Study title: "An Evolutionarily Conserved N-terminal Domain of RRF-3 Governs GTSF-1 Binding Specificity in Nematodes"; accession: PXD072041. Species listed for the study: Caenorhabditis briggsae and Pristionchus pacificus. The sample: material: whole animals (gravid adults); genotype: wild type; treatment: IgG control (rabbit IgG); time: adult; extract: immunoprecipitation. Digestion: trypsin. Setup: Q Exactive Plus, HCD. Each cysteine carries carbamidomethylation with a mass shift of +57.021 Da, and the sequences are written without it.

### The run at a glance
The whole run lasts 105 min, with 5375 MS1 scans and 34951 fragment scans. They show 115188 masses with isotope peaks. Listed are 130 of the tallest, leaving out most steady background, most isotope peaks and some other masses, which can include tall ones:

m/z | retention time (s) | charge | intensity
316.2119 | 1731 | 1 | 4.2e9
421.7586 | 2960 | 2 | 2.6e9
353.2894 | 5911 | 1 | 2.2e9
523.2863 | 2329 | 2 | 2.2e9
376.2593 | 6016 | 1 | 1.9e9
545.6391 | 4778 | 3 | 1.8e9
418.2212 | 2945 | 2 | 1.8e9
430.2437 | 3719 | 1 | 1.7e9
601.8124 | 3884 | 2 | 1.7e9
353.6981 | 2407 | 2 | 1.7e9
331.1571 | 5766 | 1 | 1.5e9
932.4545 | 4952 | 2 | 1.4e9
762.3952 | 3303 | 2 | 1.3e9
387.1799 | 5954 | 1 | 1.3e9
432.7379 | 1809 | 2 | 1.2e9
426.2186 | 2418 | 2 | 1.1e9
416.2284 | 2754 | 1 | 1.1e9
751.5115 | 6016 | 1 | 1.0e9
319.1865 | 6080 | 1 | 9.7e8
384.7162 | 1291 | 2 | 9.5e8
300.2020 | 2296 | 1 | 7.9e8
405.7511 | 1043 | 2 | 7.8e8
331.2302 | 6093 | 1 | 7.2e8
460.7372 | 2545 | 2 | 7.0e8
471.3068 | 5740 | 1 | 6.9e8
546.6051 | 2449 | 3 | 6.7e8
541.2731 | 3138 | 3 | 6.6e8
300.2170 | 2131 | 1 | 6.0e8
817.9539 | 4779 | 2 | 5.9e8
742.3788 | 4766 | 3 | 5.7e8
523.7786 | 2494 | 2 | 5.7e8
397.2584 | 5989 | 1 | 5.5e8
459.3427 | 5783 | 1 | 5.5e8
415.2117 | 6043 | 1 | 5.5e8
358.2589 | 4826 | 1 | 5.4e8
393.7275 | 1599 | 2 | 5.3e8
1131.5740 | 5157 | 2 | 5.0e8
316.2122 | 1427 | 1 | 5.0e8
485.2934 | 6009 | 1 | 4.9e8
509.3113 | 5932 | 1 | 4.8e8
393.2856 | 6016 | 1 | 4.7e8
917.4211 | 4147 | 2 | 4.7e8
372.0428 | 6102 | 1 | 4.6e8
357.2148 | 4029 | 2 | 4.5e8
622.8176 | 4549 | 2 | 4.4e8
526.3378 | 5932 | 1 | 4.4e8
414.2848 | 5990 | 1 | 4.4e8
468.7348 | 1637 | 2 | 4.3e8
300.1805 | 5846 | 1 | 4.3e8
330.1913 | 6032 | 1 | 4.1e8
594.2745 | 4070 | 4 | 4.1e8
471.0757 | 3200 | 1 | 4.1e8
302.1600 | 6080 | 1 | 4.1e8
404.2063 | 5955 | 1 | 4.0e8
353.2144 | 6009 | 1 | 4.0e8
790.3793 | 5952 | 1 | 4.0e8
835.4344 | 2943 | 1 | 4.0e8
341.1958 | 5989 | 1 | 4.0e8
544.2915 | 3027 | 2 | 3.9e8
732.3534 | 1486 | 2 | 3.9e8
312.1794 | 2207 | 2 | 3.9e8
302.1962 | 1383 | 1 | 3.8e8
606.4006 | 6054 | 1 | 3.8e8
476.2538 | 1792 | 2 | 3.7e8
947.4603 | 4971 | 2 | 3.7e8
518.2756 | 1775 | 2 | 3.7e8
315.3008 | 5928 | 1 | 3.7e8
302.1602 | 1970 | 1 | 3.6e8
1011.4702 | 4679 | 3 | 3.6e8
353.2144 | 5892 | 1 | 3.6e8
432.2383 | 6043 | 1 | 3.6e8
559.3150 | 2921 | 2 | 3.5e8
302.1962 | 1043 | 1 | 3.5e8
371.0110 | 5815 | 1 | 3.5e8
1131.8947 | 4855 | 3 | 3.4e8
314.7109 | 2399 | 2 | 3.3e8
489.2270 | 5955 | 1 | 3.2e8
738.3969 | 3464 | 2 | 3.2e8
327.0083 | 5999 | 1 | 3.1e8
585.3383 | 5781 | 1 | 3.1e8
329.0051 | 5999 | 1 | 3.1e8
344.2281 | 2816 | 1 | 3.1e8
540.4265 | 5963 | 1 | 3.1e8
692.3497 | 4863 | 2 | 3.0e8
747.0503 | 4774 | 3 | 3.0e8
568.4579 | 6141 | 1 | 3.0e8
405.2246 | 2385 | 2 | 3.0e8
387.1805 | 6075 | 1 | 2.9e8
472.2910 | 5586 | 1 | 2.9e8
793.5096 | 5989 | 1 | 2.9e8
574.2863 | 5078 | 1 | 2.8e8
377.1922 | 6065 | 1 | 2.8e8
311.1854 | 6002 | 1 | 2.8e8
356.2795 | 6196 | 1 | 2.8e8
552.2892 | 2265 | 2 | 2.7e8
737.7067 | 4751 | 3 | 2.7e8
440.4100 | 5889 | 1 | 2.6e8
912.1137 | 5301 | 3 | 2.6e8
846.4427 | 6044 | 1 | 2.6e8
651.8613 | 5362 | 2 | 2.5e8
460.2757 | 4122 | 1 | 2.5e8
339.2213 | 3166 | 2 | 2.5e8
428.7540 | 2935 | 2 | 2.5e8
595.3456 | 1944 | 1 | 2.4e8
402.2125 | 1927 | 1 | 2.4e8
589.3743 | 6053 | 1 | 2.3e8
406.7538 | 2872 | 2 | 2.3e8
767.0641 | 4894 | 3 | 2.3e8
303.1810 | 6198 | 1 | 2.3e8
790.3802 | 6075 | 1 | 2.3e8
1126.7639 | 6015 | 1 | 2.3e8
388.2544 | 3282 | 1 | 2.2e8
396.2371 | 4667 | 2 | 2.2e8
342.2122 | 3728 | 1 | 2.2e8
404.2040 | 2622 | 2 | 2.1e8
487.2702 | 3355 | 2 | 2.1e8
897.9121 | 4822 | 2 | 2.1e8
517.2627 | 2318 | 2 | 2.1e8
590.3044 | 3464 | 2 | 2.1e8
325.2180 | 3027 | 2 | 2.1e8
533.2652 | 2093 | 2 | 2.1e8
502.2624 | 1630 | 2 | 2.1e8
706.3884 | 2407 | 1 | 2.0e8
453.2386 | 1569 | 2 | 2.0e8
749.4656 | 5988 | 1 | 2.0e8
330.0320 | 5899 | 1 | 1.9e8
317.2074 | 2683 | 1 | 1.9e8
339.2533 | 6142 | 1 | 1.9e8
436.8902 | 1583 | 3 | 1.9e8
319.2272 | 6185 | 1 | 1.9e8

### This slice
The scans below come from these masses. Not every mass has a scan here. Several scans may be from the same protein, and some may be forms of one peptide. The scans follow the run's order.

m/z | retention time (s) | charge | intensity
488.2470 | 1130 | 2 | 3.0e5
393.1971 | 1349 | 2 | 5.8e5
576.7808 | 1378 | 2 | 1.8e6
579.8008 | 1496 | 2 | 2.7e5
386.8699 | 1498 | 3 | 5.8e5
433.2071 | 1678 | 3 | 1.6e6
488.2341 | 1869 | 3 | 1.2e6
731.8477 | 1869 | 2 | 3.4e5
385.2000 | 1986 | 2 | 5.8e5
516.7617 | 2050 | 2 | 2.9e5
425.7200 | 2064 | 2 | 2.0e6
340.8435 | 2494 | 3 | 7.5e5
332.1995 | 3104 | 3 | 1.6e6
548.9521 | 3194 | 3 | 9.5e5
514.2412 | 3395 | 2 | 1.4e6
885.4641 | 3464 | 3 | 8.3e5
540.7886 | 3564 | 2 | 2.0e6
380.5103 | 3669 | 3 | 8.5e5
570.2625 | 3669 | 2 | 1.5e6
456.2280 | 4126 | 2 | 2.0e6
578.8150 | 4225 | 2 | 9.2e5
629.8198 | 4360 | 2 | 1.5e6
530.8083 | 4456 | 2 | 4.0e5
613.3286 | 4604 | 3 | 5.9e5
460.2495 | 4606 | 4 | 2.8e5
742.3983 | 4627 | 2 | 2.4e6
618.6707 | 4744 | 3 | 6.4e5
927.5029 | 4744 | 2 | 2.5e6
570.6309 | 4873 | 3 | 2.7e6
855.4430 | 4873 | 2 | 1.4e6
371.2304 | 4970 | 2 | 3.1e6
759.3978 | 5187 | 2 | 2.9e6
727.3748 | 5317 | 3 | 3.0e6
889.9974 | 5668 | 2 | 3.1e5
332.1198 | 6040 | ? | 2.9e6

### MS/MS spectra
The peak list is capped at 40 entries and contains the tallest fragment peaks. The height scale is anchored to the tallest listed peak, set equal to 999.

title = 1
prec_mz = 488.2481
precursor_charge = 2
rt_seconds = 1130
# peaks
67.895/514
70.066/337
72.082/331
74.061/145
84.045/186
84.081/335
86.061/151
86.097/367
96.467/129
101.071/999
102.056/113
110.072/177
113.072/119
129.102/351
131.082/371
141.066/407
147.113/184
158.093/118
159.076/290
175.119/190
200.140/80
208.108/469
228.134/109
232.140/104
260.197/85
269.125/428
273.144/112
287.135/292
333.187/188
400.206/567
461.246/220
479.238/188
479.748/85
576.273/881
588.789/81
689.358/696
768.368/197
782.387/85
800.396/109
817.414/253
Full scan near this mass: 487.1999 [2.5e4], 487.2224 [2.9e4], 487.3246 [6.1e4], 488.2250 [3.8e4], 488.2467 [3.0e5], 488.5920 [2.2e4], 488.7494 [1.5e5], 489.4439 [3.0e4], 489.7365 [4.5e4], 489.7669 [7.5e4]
Top candidate: GTQIDQTGR [high, 98%]
Peak annotations: 74.061 -> Imm-T; 84.045 -> Imm-Q-17; 86.097 -> Imm-L/I; 101.071 -> Imm-Q; 131.082 -> a_2; 141.066 -> b_2-18; 158.093 -> y_1-17; 159.076 -> b_2; 175.119 -> y_1; 232.140 -> y_2; 269.125 -> b_3-18; 287.135 -> b_3; 333.187 -> y_3; 400.206 -> y_7-18(2+); 461.246 -> y_4; 479.238 -> prec-18(2+); 576.273 -> y_5; 689.358 -> y_6; 800.396 -> y_7-17; 817.414 -> y_7

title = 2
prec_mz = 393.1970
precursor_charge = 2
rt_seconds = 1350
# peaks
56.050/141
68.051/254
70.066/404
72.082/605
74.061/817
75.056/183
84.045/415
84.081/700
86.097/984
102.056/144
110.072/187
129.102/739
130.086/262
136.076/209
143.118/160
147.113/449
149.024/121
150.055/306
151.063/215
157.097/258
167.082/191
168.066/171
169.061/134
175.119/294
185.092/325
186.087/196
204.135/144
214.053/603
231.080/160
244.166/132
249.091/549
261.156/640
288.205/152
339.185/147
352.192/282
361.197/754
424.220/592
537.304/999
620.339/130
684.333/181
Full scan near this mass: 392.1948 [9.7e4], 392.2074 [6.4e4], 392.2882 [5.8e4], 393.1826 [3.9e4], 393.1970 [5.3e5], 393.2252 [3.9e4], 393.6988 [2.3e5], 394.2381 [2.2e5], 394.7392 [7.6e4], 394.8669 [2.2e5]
Top candidate: TM[Oxidation]IYGGK [high, 99%]
Peak annotations: 74.061 -> a_1; 84.081 -> Imm-K-17; 86.097 -> Imm-L/I; 129.102 -> y_1-18; 130.086 -> y_1-17; 136.076 -> Imm-Y; 147.113 -> y_1; 185.092 -> b_2-64; 204.135 -> y_2; 231.080 -> b_2-18; 249.091 -> b_2; 261.156 -> y_3; 361.197 -> prec-64(2+); 424.220 -> y_4; 537.304 -> y_5; 620.339 -> y_6-64; 684.333 -> y_6

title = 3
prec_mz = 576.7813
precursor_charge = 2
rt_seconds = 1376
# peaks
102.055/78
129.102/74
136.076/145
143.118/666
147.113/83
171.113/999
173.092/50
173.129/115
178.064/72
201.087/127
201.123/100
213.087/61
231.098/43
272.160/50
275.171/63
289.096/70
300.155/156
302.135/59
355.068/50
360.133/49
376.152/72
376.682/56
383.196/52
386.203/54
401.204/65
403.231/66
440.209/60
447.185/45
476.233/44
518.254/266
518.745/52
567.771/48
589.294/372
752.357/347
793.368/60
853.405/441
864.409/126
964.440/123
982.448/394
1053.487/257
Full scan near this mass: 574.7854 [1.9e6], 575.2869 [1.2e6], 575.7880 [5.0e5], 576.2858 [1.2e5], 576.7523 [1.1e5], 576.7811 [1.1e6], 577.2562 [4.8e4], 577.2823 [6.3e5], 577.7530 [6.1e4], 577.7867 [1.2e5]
Top candidate: VAETYADQQK [high, 99%]
Peak annotations: 102.055 -> Imm-E; 129.102 -> y_1-18; 136.076 -> Imm-Y; 143.118 -> a_2; 147.113 -> y_1; 171.113 -> b_2; 173.092 -> int AE-28; 201.087 -> int AE; 213.087 -> int ET-18; 231.098 -> int ET; 272.160 -> a_3; 275.171 -> y_2; 300.155 -> b_3; 302.135 -> int AET; 376.682 -> y_6(2+); 383.196 -> b_4-18; 386.203 -> y_3-17; 401.204 -> b_4; 403.231 -> y_3; 518.254 -> y_4; 567.771 -> prec-18(2+); 589.294 -> y_5; 752.357 -> y_6; 853.405 -> y_7; 964.440 -> y_8-18; 982.448 -> y_8; 1053.487 -> y_9

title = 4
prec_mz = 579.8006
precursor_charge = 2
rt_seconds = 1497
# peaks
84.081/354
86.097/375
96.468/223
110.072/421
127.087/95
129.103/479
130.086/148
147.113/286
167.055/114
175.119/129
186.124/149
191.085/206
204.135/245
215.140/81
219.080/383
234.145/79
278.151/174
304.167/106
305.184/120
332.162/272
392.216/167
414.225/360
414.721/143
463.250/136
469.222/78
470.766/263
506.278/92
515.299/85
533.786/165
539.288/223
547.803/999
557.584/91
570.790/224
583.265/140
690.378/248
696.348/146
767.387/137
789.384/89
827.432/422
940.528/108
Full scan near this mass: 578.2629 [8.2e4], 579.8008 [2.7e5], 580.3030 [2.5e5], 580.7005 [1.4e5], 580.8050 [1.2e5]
Top candidate: M[Oxidation]ALHNIASTGK [high, 99%]
Peak annotations: 84.081 -> Imm-K-17; 86.097 -> Imm-L/I; 110.072 -> Imm-H; 129.103 -> y_1-18; 130.086 -> y_1-17; 147.113 -> y_1; 186.124 -> y_2-18; 191.085 -> a_2; 204.135 -> y_2; 219.080 -> b_2; 304.167 -> a_3; 305.184 -> y_3; 332.162 -> b_3; 392.216 -> y_4; 414.225 -> y_8(2+); 463.250 -> y_5; 469.222 -> b_4; 470.766 -> y_9(2+); 506.278 -> y_10(2+); 547.803 -> prec-64(2+); 570.790 -> prec-18(2+); 583.265 -> b_5; 690.378 -> y_7; 696.348 -> b_6; 767.387 -> b_7; 827.432 -> y_8; 940.528 -> y_9

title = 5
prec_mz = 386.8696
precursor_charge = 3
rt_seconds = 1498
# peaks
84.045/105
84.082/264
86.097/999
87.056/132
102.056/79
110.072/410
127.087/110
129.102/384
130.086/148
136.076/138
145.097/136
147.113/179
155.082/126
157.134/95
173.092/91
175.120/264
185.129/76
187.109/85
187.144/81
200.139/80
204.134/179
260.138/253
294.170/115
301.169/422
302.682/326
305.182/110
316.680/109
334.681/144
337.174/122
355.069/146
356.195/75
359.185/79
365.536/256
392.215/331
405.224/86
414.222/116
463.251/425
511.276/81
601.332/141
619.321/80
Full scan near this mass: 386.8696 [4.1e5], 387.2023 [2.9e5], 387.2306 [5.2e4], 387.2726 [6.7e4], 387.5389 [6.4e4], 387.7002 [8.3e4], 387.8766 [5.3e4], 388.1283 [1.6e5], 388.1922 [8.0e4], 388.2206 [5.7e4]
The same neutral mass as scan 4, in a different charge state and at about the same time. Recurring here: that scan's y_1, y_2, y_3, y_4, y_5 and y_8(2+).
Top candidate: M[Oxidation]ALHNIASTGK [high, 99%]
Peak annotations: 84.082 -> Imm-K-17; 86.097 -> Imm-L/I; 87.056 -> Imm-N; 110.072 -> Imm-H; 129.102 -> y_1-18; 130.086 -> y_1-17; 147.113 -> y_1; 155.082 -> b_2-64; 157.134 -> int AL-28; 185.129 -> int AL; 187.109 -> y_2-17; 204.134 -> y_2; 305.182 -> y_3; 365.536 -> prec-64(3+); 392.215 -> y_4; 405.224 -> b_4-64; 414.222 -> y_8(2+); 463.251 -> y_5

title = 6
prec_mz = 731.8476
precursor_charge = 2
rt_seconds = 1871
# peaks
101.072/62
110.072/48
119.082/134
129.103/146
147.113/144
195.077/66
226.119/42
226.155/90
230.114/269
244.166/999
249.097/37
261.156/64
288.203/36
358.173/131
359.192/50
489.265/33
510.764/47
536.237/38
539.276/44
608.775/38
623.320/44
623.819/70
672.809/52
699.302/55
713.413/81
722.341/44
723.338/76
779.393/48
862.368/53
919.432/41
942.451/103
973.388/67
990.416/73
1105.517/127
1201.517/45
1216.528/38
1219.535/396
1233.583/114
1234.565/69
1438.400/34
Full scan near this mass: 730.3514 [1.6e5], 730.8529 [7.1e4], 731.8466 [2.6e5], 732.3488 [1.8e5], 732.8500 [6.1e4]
Top candidate: TQQYYYEKDPK [high, 99%]
Peak annotations: 101.072 -> Imm-Q; 129.103 -> y_1-18; 147.113 -> y_1; 226.155 -> y_2-18; 230.114 -> b_2; 244.166 -> y_2; 358.173 -> b_3; 359.192 -> y_3; 536.237 -> int YEKD; 608.775 -> y_9-17(2+); 672.809 -> y_10-17(2+); 723.338 -> prec-17(2+); 779.393 -> y_6; 942.451 -> y_7; 1105.517 -> y_8; 1201.517 -> b_9-18; 1219.535 -> b_9; 1233.583 -> y_9

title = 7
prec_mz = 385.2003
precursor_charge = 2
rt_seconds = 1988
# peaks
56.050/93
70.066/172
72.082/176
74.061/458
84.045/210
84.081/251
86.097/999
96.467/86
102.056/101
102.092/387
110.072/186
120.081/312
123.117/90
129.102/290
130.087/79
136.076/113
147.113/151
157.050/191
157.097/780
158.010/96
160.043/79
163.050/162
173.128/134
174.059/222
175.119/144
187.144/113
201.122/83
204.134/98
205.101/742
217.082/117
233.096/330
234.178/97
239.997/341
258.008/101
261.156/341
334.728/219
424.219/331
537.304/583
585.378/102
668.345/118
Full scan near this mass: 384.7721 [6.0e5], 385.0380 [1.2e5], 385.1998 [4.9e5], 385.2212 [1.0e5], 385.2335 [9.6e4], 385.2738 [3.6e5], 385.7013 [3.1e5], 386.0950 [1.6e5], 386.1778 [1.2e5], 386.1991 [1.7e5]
Against scan 2, the neutral mass is about 15.99 Da lighter. Shared peaks include that scan's y_1, y_2, y_3, y_4 and y_5. Moved by the same mass: that scan's b_2 to 233.096, y_6 to 668.345.
Top candidate: TMIYGGK [high, 99%]
Peak annotations: 74.061 -> a_1; 84.081 -> Imm-K-17; 86.097 -> Imm-L/I; 129.102 -> y_1-18; 130.087 -> y_1-17; 136.076 -> Imm-Y; 147.113 -> y_1; 204.134 -> y_2; 205.101 -> a_2; 233.096 -> b_2; 261.156 -> y_3; 424.219 -> y_4; 537.304 -> y_5; 668.345 -> y_6

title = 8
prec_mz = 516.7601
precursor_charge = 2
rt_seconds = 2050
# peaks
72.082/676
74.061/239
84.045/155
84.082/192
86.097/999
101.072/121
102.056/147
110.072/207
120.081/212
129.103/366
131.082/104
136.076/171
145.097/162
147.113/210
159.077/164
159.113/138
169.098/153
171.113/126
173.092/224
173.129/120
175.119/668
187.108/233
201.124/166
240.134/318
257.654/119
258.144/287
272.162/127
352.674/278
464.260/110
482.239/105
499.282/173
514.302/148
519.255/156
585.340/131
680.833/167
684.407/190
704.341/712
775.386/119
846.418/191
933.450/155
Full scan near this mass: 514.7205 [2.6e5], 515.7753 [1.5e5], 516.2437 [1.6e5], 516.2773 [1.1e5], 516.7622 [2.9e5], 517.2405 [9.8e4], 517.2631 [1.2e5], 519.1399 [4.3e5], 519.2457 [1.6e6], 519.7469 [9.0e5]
Top candidate: VSAAPTAMER [fairly high, 85%]; else another sequence or form [very low, 15%]
Peak annotations: 72.082 -> Imm-V; 74.061 -> Imm-T; 84.045 -> Imm-E-18; 102.056 -> Imm-E; 131.082 -> int SA-28; 145.097 -> int TA-28; 159.077 -> int SA; 159.113 -> a_2; 169.098 -> b_2-18; 173.092 -> int TA; 175.119 -> y_1; 187.108 -> b_2; 240.134 -> b_3-18; 258.144 -> b_3; 352.674 -> y_6(2+); 704.341 -> y_6; 775.386 -> y_7; 846.418 -> y_8; 933.450 -> y_9

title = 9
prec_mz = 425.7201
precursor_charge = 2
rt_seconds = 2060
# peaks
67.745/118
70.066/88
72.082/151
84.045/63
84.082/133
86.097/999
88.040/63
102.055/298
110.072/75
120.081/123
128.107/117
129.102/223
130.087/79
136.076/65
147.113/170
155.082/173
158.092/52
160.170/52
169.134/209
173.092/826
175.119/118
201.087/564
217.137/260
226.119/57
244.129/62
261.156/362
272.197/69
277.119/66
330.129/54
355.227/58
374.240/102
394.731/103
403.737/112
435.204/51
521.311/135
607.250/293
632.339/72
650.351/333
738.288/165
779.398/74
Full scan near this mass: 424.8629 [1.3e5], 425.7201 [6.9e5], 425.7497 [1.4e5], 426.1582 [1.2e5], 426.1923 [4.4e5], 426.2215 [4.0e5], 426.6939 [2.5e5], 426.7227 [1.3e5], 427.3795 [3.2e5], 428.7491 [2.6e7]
Top candidate: AEEFINK [high, 99%]
Peak annotations: 84.045 -> Imm-E-18; 84.082 -> Imm-K-17; 86.097 -> Imm-L/I; 102.055 -> Imm-E; 120.081 -> Imm-F; 129.102 -> y_1-18; 130.087 -> y_1-17; 147.113 -> y_1; 173.092 -> a_2; 201.087 -> b_2; 244.129 -> y_2-17; 261.156 -> y_2; 277.119 -> int EF; 330.129 -> b_3; 374.240 -> y_3; 521.311 -> y_4; 632.339 -> y_5-18; 650.351 -> y_5; 779.398 -> y_6

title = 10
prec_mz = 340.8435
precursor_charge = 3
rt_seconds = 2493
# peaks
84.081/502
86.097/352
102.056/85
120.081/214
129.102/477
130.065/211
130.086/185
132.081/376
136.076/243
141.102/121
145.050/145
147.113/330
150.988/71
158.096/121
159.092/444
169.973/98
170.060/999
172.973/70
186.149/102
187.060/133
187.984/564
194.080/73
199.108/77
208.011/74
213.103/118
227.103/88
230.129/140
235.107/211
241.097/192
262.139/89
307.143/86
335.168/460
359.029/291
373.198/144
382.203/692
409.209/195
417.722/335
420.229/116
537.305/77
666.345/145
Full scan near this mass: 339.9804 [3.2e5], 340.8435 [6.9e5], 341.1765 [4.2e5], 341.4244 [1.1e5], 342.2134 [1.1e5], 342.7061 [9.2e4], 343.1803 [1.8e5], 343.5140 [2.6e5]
Top candidate: WAPEKFDK [high, 99%]
Peak annotations: 84.081 -> Imm-K-17; 102.056 -> Imm-E; 120.081 -> Imm-F; 129.102 -> y_1-18; 130.086 -> y_1-17; 147.113 -> y_1; 159.092 -> Imm-W; 230.129 -> a_2; 262.139 -> y_2; 335.168 -> prec-17(3+); 373.198 -> y_6-18(2+); 382.203 -> y_6(2+); 409.209 -> y_3; 417.722 -> y_7(2+); 537.305 -> y_4; 666.345 -> y_5

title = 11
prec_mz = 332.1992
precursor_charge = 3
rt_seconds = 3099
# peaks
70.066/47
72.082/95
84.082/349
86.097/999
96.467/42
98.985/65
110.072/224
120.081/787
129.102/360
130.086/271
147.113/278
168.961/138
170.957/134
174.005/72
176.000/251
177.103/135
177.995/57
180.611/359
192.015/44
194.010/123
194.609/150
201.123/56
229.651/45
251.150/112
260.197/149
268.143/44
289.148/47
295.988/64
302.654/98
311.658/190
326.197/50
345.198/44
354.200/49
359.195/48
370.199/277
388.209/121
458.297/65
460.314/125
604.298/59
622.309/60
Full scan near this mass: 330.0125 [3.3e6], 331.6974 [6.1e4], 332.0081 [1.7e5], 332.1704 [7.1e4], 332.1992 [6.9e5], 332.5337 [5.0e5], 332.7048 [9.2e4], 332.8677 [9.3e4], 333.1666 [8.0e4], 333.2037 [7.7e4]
Top candidate: HLHFSIIK [high, 99%]
Peak annotations: 84.082 -> Imm-K-17; 86.097 -> Imm-L/I; 110.072 -> Imm-H; 120.081 -> Imm-F; 129.102 -> y_1-18; 130.086 -> y_1-17; 147.113 -> y_1; 194.609 -> b_3(2+); 201.123 -> int SI; 251.150 -> b_2; 260.197 -> y_2; 268.143 -> b_4(2+); 302.654 -> b_5-18(2+); 311.658 -> b_5(2+); 326.197 -> prec-18(3+); 359.195 -> b_6-18(2+); 370.199 -> b_3-18; 388.209 -> b_3; 460.314 -> y_4; 604.298 -> b_5-18; 622.309 -> b_5

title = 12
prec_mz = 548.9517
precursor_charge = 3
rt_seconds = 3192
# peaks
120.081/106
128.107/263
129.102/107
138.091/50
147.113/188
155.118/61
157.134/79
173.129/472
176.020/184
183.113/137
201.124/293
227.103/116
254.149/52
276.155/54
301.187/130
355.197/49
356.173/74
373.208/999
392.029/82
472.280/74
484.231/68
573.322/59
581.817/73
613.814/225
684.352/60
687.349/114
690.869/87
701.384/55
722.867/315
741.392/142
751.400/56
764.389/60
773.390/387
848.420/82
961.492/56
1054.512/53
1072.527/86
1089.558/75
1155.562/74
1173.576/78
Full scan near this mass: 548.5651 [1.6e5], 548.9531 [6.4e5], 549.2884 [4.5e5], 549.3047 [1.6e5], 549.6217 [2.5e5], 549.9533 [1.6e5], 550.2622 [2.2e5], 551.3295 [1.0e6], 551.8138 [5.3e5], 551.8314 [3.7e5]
Top candidate: VTAFHQIM[Oxidation]QTVPEK [low, 55%]; else VATFHQIM[Oxidation]QTVPEK [very low, 20%]; else another sequence or form [very low, 25%]
The peaks leave doubt about the order of one residue pair.
Peak annotations (top candidate): 120.081 -> Imm-F; 129.102 -> y_1-18; 147.113 -> y_1; 173.129 -> a_2; 183.113 -> b_2-18; 201.124 -> b_2; 227.103 -> int PE; 254.149 -> b_3-18; 276.155 -> y_2; 355.197 -> y_3-18; 356.173 -> int AFH; 373.208 -> y_3; 472.280 -> y_4; 484.231 -> int AFHQ; 573.322 -> y_5; 581.817 -> y_10-64(2+); 613.814 -> y_10(2+); 684.352 -> b_6; 687.349 -> y_11(2+); 690.869 -> y_12-64(2+); 701.384 -> y_6; 722.867 -> y_12(2+); 741.392 -> y_13-64(2+); 764.389 -> y_13-18(2+); 773.390 -> y_13(2+); 848.420 -> y_7; 1054.512 -> b_9-18; 1072.527 -> b_9; 1089.558 -> y_9; 1155.562 -> b_10-18; 1173.576 -> b_10

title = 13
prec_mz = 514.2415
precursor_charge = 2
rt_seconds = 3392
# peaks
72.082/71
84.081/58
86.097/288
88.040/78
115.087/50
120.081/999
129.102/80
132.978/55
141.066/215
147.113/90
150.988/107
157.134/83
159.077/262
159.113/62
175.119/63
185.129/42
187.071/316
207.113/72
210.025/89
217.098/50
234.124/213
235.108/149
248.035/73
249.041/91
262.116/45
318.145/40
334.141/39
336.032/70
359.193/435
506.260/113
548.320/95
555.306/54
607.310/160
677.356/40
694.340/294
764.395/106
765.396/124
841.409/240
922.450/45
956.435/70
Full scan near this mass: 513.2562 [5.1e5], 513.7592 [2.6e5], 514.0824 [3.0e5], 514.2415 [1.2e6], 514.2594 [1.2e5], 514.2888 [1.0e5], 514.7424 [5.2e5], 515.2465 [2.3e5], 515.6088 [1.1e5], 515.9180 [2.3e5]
Top candidate: ADFSTFPDK [high, 99%]
Peak annotations: 84.081 -> Imm-K-17; 88.040 -> Imm-D; 120.081 -> Imm-F; 129.102 -> y_1-18; 147.113 -> y_1; 159.077 -> a_2; 187.071 -> b_2; 207.113 -> int FS-28; 217.098 -> int FS-18; 235.108 -> int FS; 334.141 -> b_3; 359.193 -> y_3; 506.260 -> y_4; 607.310 -> y_5; 694.340 -> y_6; 841.409 -> y_7; 956.435 -> y_8

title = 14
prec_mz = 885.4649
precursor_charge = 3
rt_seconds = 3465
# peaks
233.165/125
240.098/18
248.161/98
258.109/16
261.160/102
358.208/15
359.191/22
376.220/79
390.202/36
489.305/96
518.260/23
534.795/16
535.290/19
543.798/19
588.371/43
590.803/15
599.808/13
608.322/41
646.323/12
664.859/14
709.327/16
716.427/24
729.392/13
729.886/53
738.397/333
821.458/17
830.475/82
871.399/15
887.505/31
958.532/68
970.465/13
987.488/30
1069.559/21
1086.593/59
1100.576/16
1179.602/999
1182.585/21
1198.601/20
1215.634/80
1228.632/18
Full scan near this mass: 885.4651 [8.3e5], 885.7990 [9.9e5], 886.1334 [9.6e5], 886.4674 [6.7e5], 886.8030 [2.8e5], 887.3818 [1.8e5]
Top candidate: no reliable match

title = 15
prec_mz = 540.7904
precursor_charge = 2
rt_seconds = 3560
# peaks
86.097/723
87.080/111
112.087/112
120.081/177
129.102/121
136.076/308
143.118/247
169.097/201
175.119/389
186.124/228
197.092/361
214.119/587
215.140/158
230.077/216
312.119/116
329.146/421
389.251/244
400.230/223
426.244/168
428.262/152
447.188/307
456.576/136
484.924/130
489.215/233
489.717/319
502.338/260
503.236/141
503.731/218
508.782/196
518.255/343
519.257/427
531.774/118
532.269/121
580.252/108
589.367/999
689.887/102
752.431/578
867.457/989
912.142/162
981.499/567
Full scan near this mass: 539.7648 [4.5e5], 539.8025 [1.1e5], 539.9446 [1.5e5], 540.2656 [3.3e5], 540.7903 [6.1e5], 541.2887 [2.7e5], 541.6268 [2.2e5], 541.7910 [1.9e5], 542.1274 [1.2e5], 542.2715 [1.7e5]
Top candidate: VNDYSLTIR [high, 99%]
Peak annotations: 86.097 -> Imm-L/I; 112.087 -> Imm-R-17; 136.076 -> Imm-Y; 175.119 -> y_1; 186.124 -> a_2; 197.092 -> b_2-17; 214.119 -> b_2; 215.140 -> int LT; 230.077 -> int ND; 312.119 -> b_3-17; 329.146 -> b_3; 389.251 -> y_3; 502.338 -> y_4; 589.367 -> y_5; 752.431 -> y_6; 867.457 -> y_7; 981.499 -> y_8

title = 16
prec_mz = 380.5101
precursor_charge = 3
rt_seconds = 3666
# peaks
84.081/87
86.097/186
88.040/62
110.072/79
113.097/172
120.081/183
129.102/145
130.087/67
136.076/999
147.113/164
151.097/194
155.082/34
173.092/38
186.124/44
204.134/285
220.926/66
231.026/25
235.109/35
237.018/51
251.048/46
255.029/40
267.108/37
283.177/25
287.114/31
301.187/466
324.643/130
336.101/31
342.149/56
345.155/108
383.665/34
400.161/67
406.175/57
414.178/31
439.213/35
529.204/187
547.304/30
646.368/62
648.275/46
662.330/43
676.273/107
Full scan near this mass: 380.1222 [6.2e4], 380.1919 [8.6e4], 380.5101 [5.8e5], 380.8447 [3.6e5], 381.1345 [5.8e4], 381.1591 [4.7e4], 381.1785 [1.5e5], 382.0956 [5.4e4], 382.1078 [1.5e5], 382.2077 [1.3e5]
Top candidate: DFHEFYPGK [high, 99%]
Peak annotations: 84.081 -> Imm-K-17; 88.040 -> a_1; 110.072 -> Imm-H; 120.081 -> Imm-F; 129.102 -> y_1-18; 130.087 -> y_1-17; 136.076 -> Imm-Y; 147.113 -> y_1; 151.097 -> y_3(2+); 155.082 -> int PG; 186.124 -> y_2-18; 204.134 -> y_2; 235.109 -> a_2; 267.108 -> int HE; 283.177 -> y_3-18; 301.187 -> y_3; 400.161 -> b_3; 414.178 -> int FHE; 439.213 -> y_7(2+); 529.204 -> b_4; 648.275 -> a_5; 676.273 -> b_5

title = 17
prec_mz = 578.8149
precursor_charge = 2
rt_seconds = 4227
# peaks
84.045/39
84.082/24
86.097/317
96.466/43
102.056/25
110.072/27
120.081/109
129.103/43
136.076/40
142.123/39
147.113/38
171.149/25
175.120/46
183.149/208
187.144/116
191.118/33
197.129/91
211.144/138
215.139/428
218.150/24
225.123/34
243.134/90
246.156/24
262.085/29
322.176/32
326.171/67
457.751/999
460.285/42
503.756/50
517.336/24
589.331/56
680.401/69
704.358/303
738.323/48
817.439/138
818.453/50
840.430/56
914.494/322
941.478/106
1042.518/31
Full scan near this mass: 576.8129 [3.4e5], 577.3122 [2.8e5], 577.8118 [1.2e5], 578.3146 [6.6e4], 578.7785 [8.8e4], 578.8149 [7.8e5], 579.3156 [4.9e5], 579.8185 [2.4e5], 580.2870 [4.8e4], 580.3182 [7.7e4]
Top candidate: ELPLDETIAR [high, 99%]
Peak annotations: 84.045 -> Imm-E-18; 86.097 -> Imm-L/I; 102.056 -> a_1; 175.120 -> y_1; 183.149 -> int LP-28; 211.144 -> int LP; 215.139 -> a_2; 225.123 -> b_2-18; 243.134 -> b_2; 246.156 -> y_2; 322.176 -> b_3-18; 326.171 -> int PLD; 457.751 -> y_8(2+); 460.285 -> y_4; 589.331 -> y_5; 704.358 -> y_6; 817.439 -> y_7; 914.494 -> y_8

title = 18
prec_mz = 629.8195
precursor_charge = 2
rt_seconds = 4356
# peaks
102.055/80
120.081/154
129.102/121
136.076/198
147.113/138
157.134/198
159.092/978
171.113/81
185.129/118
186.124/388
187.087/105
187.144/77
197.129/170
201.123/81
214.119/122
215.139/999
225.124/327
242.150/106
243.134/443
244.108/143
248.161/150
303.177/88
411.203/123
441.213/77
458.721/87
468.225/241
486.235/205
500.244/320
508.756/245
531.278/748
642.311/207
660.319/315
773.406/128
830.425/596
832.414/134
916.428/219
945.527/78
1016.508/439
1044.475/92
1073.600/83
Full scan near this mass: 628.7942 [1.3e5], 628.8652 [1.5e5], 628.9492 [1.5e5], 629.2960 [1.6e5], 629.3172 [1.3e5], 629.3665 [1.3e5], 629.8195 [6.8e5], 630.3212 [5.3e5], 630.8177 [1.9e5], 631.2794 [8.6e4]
Top candidate: EIWGIEPGETK [high, 99%]
Peak annotations: 102.055 -> a_1; 129.102 -> y_1-18; 147.113 -> y_1; 159.092 -> Imm-W; 171.113 -> int GI; 215.139 -> a_2; 225.124 -> b_2-18; 243.134 -> b_2; 244.108 -> int WG; 248.161 -> y_2; 411.203 -> b_3-18; 468.225 -> b_4-18; 486.235 -> b_4; 500.244 -> y_9-17(2+); 508.756 -> y_9(2+); 531.278 -> y_5; 642.311 -> y_6-18; 660.319 -> y_6; 773.406 -> y_7; 830.425 -> y_8; 1016.508 -> y_9

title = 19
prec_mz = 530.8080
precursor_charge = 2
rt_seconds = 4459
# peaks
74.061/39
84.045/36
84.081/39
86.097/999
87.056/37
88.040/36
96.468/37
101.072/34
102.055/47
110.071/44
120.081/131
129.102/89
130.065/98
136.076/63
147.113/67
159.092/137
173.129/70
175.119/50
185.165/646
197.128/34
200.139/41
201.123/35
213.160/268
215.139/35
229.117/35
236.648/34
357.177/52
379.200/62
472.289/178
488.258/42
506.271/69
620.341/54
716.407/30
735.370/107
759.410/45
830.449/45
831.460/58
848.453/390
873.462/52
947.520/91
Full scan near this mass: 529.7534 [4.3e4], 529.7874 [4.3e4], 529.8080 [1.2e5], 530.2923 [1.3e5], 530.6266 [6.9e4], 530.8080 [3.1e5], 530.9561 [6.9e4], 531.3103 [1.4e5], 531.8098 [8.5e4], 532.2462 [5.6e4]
Top candidate: IVLDQITMK [fairly high, 95%]
Peak annotations: 74.061 -> Imm-T; 84.045 -> Imm-Q-17; 84.081 -> Imm-K-17; 86.097 -> Imm-L/I; 88.040 -> Imm-D; 101.072 -> Imm-Q; 129.102 -> y_1-18; 147.113 -> y_1; 185.165 -> a_2; 197.128 -> int IT-18; 201.123 -> int LD-28; 213.160 -> b_2; 215.139 -> int IT; 229.117 -> int LD; 357.177 -> int LDQ; 379.200 -> y_3; 620.341 -> y_5; 735.370 -> y_6; 830.449 -> y_7-18; 848.453 -> y_7; 947.520 -> y_8

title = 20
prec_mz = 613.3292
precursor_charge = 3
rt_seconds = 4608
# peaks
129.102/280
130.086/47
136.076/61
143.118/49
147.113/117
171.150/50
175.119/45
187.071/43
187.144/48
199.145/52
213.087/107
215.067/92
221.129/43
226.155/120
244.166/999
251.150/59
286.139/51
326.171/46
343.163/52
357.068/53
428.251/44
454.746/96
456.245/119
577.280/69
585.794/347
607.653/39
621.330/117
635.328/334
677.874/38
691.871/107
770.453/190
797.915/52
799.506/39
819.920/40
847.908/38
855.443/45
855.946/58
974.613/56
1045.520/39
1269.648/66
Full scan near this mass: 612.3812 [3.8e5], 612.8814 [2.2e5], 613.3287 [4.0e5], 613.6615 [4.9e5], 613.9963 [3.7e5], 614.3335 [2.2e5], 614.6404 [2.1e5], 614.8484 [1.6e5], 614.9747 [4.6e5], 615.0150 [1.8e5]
Top candidate: KALTELHDFDVIPDPK [high, 99%]
Peak annotations: 129.102 -> y_1-18; 130.086 -> y_1-17; 147.113 -> y_1; 213.087 -> int PD; 226.155 -> y_2-18; 244.166 -> y_2; 251.150 -> int LH; 326.171 -> int IPD; 454.746 -> b_8(2+); 456.245 -> y_4; 577.280 -> b_10-17(2+); 585.794 -> b_10(2+); 607.653 -> prec-17(3+); 635.328 -> b_11(2+); 691.871 -> b_12(2+); 797.915 -> b_14(2+); 819.920 -> y_14(2+); 855.443 -> y_15(2+); 855.946 -> y_15(2+)+i; 1045.520 -> y_9; 1269.648 -> b_11

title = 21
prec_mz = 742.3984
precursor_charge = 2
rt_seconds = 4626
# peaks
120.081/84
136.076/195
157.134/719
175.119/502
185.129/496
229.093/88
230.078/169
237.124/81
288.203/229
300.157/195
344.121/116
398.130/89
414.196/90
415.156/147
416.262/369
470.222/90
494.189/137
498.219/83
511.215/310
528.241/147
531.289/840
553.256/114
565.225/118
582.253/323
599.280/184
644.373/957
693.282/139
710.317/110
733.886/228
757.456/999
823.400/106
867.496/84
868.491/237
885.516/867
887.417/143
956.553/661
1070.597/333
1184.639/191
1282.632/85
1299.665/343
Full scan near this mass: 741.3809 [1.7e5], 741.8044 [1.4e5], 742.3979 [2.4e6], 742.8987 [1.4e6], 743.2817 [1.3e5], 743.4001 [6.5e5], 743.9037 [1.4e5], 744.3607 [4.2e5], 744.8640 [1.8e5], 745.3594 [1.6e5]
Top candidate: ALDNNAQLLDQIR [high, 99%]
Peak annotations: 157.134 -> a_2; 175.119 -> y_1; 185.129 -> b_2; 229.093 -> int NN; 230.078 -> int DN; 288.203 -> y_2; 300.157 -> b_3; 344.121 -> int DNN; 414.196 -> b_4; 415.156 -> int DNNA; 416.262 -> y_3; 511.215 -> b_5-17; 528.241 -> b_5; 531.289 -> y_4; 582.253 -> b_6-17; 599.280 -> b_6; 644.373 -> y_5; 710.317 -> b_7-17; 733.886 -> prec-17(2+); 757.456 -> y_6; 823.400 -> b_8-17; 868.491 -> y_7-17; 885.516 -> y_7; 956.553 -> y_8; 1070.597 -> y_9; 1184.639 -> y_10; 1282.632 -> y_11-17; 1299.665 -> y_11

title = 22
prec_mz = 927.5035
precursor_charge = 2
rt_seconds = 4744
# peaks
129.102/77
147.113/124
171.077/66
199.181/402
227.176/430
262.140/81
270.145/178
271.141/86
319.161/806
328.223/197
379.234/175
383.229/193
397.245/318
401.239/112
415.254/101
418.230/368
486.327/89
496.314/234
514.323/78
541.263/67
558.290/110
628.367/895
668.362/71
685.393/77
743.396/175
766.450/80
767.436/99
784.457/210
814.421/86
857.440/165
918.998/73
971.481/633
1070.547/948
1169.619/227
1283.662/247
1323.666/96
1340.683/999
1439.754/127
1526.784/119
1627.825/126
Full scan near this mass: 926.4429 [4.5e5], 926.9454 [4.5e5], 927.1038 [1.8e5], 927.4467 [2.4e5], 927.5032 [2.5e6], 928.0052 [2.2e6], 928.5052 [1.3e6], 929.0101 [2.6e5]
Top candidate: LITSVGNVVNNDPIVGDK [high, 99%]
Peak annotations: 129.102 -> y_1-18; 147.113 -> y_1; 199.181 -> a_2; 227.176 -> b_2; 262.140 -> y_2; 271.141 -> int VGN; 319.161 -> y_3; 328.223 -> b_3; 397.245 -> b_4-18; 401.239 -> int ITSV; 415.254 -> b_4; 418.230 -> y_4; 486.327 -> a_5; 496.314 -> b_5-18; 514.323 -> b_5; 628.367 -> y_6; 668.362 -> b_7-17; 685.393 -> b_7; 743.396 -> y_7; 766.450 -> b_8-18; 767.436 -> b_8-17; 784.457 -> b_8; 814.421 -> y_16(2+); 857.440 -> y_8; 918.998 -> prec-17(2+); 971.481 -> y_9; 1070.547 -> y_10; 1169.619 -> y_11; 1283.662 -> y_12; 1340.683 -> y_13; 1439.754 -> y_14; 1526.784 -> y_15; 1627.825 -> y_16

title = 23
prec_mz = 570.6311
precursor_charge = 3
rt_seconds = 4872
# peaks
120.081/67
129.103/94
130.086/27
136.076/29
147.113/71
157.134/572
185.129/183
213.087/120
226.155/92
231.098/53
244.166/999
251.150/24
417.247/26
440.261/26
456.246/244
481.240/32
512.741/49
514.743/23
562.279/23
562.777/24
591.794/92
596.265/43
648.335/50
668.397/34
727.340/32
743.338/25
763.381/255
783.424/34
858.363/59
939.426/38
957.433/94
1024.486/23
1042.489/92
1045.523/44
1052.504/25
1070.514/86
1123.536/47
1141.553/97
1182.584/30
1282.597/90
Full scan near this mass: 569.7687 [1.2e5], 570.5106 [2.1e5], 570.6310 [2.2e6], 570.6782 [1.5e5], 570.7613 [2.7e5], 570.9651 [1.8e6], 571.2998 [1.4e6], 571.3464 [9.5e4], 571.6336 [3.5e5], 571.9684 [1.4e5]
Relative to scan 20, this peptide measures about 128.09 Da lighter. The peaks in common include scan 20's y_1, y_2, y_4 and y_9. Moved by the same mass: that scan's b_11 to 1141.553 (b_10 here).
Top candidate: ALTELHDFDVIPDPK [high, 99%]
Peak annotations: 120.081 -> Imm-F; 129.103 -> y_1-18; 130.086 -> y_1-17; 147.113 -> y_1; 157.134 -> a_2; 185.129 -> b_2; 213.087 -> int PD; 226.155 -> y_2-18; 231.098 -> int TE; 244.166 -> y_2; 251.150 -> int LH; 456.246 -> y_4; 481.240 -> int TELH; 512.741 -> b_9-18(2+); 562.279 -> b_10-18(2+); 562.777 -> b_10-18(2+)+i; 591.794 -> y_10(2+); 648.335 -> y_11(2+); 668.397 -> y_6; 763.381 -> y_13(2+); 783.424 -> y_7; 1042.489 -> b_9; 1045.523 -> y_9; 1123.536 -> b_10-18; 1141.553 -> b_10; 1182.584 -> y_10

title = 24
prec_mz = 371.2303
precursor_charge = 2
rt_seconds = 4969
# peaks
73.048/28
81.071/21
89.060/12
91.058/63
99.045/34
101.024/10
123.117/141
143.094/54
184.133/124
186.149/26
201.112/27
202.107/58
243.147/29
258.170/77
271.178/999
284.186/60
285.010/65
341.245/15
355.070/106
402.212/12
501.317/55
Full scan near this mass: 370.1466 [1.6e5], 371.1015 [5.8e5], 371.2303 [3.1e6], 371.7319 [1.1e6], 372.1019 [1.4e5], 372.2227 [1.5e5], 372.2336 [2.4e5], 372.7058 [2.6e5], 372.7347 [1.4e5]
Top candidate: unknown

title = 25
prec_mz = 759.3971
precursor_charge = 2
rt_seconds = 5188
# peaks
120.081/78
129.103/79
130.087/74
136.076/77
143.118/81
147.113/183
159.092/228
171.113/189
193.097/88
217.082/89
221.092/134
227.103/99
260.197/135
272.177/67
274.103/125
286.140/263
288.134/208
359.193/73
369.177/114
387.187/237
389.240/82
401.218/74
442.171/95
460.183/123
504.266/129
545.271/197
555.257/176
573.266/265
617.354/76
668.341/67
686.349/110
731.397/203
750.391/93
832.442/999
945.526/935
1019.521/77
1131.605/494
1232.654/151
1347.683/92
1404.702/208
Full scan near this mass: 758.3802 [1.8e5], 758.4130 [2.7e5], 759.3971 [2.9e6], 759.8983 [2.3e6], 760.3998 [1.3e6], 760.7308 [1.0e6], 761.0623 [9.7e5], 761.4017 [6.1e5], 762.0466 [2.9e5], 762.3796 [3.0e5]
Top candidate: IGDTWITNLDELK [high, 99%]
Peak annotations: 129.103 -> y_1-18; 130.087 -> y_1-17; 143.118 -> a_2; 147.113 -> y_1; 159.092 -> Imm-W; 171.113 -> b_2; 217.082 -> int DT; 260.197 -> y_2; 274.103 -> int GDT; 286.140 -> b_3; 288.134 -> int TW; 359.193 -> a_4; 369.177 -> b_4-18; 387.187 -> b_4; 389.240 -> y_3; 401.218 -> int TWI; 460.183 -> int GDTW; 504.266 -> y_4; 545.271 -> a_5; 555.257 -> b_5-18; 573.266 -> b_5; 617.354 -> y_5; 668.341 -> b_6-18; 686.349 -> b_6; 731.397 -> y_6; 750.391 -> prec-18(2+); 832.442 -> y_7; 945.526 -> y_8; 1131.605 -> y_9; 1232.654 -> y_10; 1347.683 -> y_11; 1404.702 -> y_12

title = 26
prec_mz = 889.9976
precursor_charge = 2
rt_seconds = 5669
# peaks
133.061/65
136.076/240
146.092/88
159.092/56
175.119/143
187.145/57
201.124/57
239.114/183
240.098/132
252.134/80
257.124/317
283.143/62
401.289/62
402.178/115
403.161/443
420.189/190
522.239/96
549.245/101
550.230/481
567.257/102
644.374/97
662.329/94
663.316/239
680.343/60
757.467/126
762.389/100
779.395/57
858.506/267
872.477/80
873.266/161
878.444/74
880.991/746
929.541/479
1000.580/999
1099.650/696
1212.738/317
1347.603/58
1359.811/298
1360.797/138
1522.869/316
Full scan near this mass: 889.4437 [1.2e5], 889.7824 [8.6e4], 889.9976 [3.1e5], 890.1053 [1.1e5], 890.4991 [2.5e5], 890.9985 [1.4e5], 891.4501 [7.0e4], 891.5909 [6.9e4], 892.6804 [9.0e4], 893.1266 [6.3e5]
Top candidate: QQYFLVAATLQDIIR [high, 99%]
Peak annotations: 136.076 -> Imm-Y; 175.119 -> y_1; 239.114 -> b_2-18; 240.098 -> b_2-17; 257.124 -> b_2; 401.289 -> y_3; 402.178 -> b_3-18; 403.161 -> b_3-17; 420.189 -> b_3; 549.245 -> b_4-18; 550.230 -> b_4-17; 567.257 -> b_4; 644.374 -> y_5; 662.329 -> b_5-18; 663.316 -> b_5-17; 680.343 -> b_5; 762.389 -> b_6-17; 858.506 -> y_7; 880.991 -> prec-18(2+); 929.541 -> y_8; 1000.580 -> y_9; 1099.650 -> y_10; 1212.738 -> y_11; 1359.811 -> y_12; 1522.869 -> y_13

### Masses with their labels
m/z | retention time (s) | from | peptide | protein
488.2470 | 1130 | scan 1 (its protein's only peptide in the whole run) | GTQIDQTGR | EGF-like domain-containing protein (A0A8R1ULF1) (rests on one peptide)
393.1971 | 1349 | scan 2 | TM[Oxidation]IYGGK | Alpha-1,4 glucan phosphorylase (A0A2A6CT60)
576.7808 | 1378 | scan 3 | VAETYADQQK | Alpha-1,4 glucan phosphorylase (A0A2A6CT60)
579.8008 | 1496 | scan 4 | M[Oxidation]ALHNIASTGK | Alpha-1,4 glucan phosphorylase (A0A2A6CT60)
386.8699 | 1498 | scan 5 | M[Oxidation]ALHNIASTGK | Alpha-1,4 glucan phosphorylase (A0A2A6CT60)
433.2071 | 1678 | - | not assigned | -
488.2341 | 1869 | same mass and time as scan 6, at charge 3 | TQQYYYEKDPK | Alpha-1,4 glucan phosphorylase (A0A2A6CT60)
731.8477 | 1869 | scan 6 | TQQYYYEKDPK | Alpha-1,4 glucan phosphorylase (A0A2A6CT60)
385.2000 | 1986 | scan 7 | TMIYGGK | Alpha-1,4 glucan phosphorylase (A0A2A6CT60)
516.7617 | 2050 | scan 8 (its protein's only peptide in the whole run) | VSAAPTAMER | Best-19 (A0A2A6CAT2) (rests on one peptide)
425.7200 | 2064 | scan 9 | AEEFINK | Alpha-1,4 glucan phosphorylase (A0A2A6CT60)
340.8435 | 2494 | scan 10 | WAPEKFDK | Cytochrome c oxidase subunit 5A, mitochondrial (A0A454Y0G9)
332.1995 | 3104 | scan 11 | HLHFSIIK | Alpha-1,4 glucan phosphorylase (A0A2A6CT60)
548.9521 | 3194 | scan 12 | VTAFHQIM[Oxidation]QTVPEK (uncertain) | -
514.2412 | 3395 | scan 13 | ADFSTFPDK | Alpha-1,4 glucan phosphorylase (A0A2A6CT60)
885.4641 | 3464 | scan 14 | not assigned | -
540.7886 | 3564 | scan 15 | VNDYSLTIR | Cytochrome c oxidase subunit 5A, mitochondrial (A0A454Y0G9)
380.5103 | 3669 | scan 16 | DFHEFYPGK | Alpha-1,4 glucan phosphorylase (A0A2A6CT60)
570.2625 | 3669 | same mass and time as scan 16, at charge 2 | DFHEFYPGK | Alpha-1,4 glucan phosphorylase (A0A2A6CT60)
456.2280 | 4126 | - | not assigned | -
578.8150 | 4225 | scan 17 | ELPLDETIAR | K Homology domain containing protein (A0A2A6C926)
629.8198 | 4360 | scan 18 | EIWGIEPGETK | Alpha-1,4 glucan phosphorylase (A0A2A6CT60)
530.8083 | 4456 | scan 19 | IVLDQITMK | K Homology domain containing protein (A0A2A6C926)
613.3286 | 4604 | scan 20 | KALTELHDFDVIPDPK | Cytochrome c oxidase subunit 5A, mitochondrial (A0A454Y0G9)
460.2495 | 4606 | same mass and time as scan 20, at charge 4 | KALTELHDFDVIPDPK | Cytochrome c oxidase subunit 5A, mitochondrial (A0A454Y0G9)
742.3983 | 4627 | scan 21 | ALDNNAQLLDQIR | Alpha-1,4 glucan phosphorylase (A0A2A6CT60)
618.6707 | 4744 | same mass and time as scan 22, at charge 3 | LITSVGNVVNNDPIVGDK | Alpha-1,4 glucan phosphorylase (A0A2A6CT60)
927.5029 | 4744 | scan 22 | LITSVGNVVNNDPIVGDK | Alpha-1,4 glucan phosphorylase (A0A2A6CT60)
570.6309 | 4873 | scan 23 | ALTELHDFDVIPDPK | Cytochrome c oxidase subunit 5A, mitochondrial (A0A454Y0G9)
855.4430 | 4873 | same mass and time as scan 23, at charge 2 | ALTELHDFDVIPDPK | Cytochrome c oxidase subunit 5A, mitochondrial (A0A454Y0G9)
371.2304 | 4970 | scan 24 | not assigned | -
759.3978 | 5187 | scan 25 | IGDTWITNLDELK | Alpha-1,4 glucan phosphorylase (A0A2A6CT60)
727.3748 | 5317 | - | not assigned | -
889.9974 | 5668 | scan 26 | QQYFLVAATLQDIIR | Alpha-1,4 glucan phosphorylase (A0A2A6CT60)
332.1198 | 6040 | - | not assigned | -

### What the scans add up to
- Scans 2, 3, 4, 5, 6, 7, 9, 11, 13, 16, 18, 21, 22, 25 and 26: 13 peptides of Alpha-1,4 glucan phosphorylase (WBGene00276161, A0A2A6CT60, Pristionchus pacificus). These scans cover residues 70-77, 106-116, 332-346, 361-369, 510-518, 547-559, 563-575, 642-648, 662-679, 768-774, 827-836, 840-850 and 863-873 of its 884 residues.
- Scans 10, 15, 20 and 23: 4 peptides of Cytochrome c oxidase subunit 5A, mitochondrial (WBGene00109480, A0A454Y0G9, Pristionchus pacificus). These scans cover residues 37-44, 62-77 and 89-97 of its 171 residues.
- Scans 17 and 19: 2 peptides of K Homology domain containing protein (WBGene00115957, A0A2A6C926, Pristionchus pacificus). These scans cover residues 309-317 and 388-397 of its 1028 residues.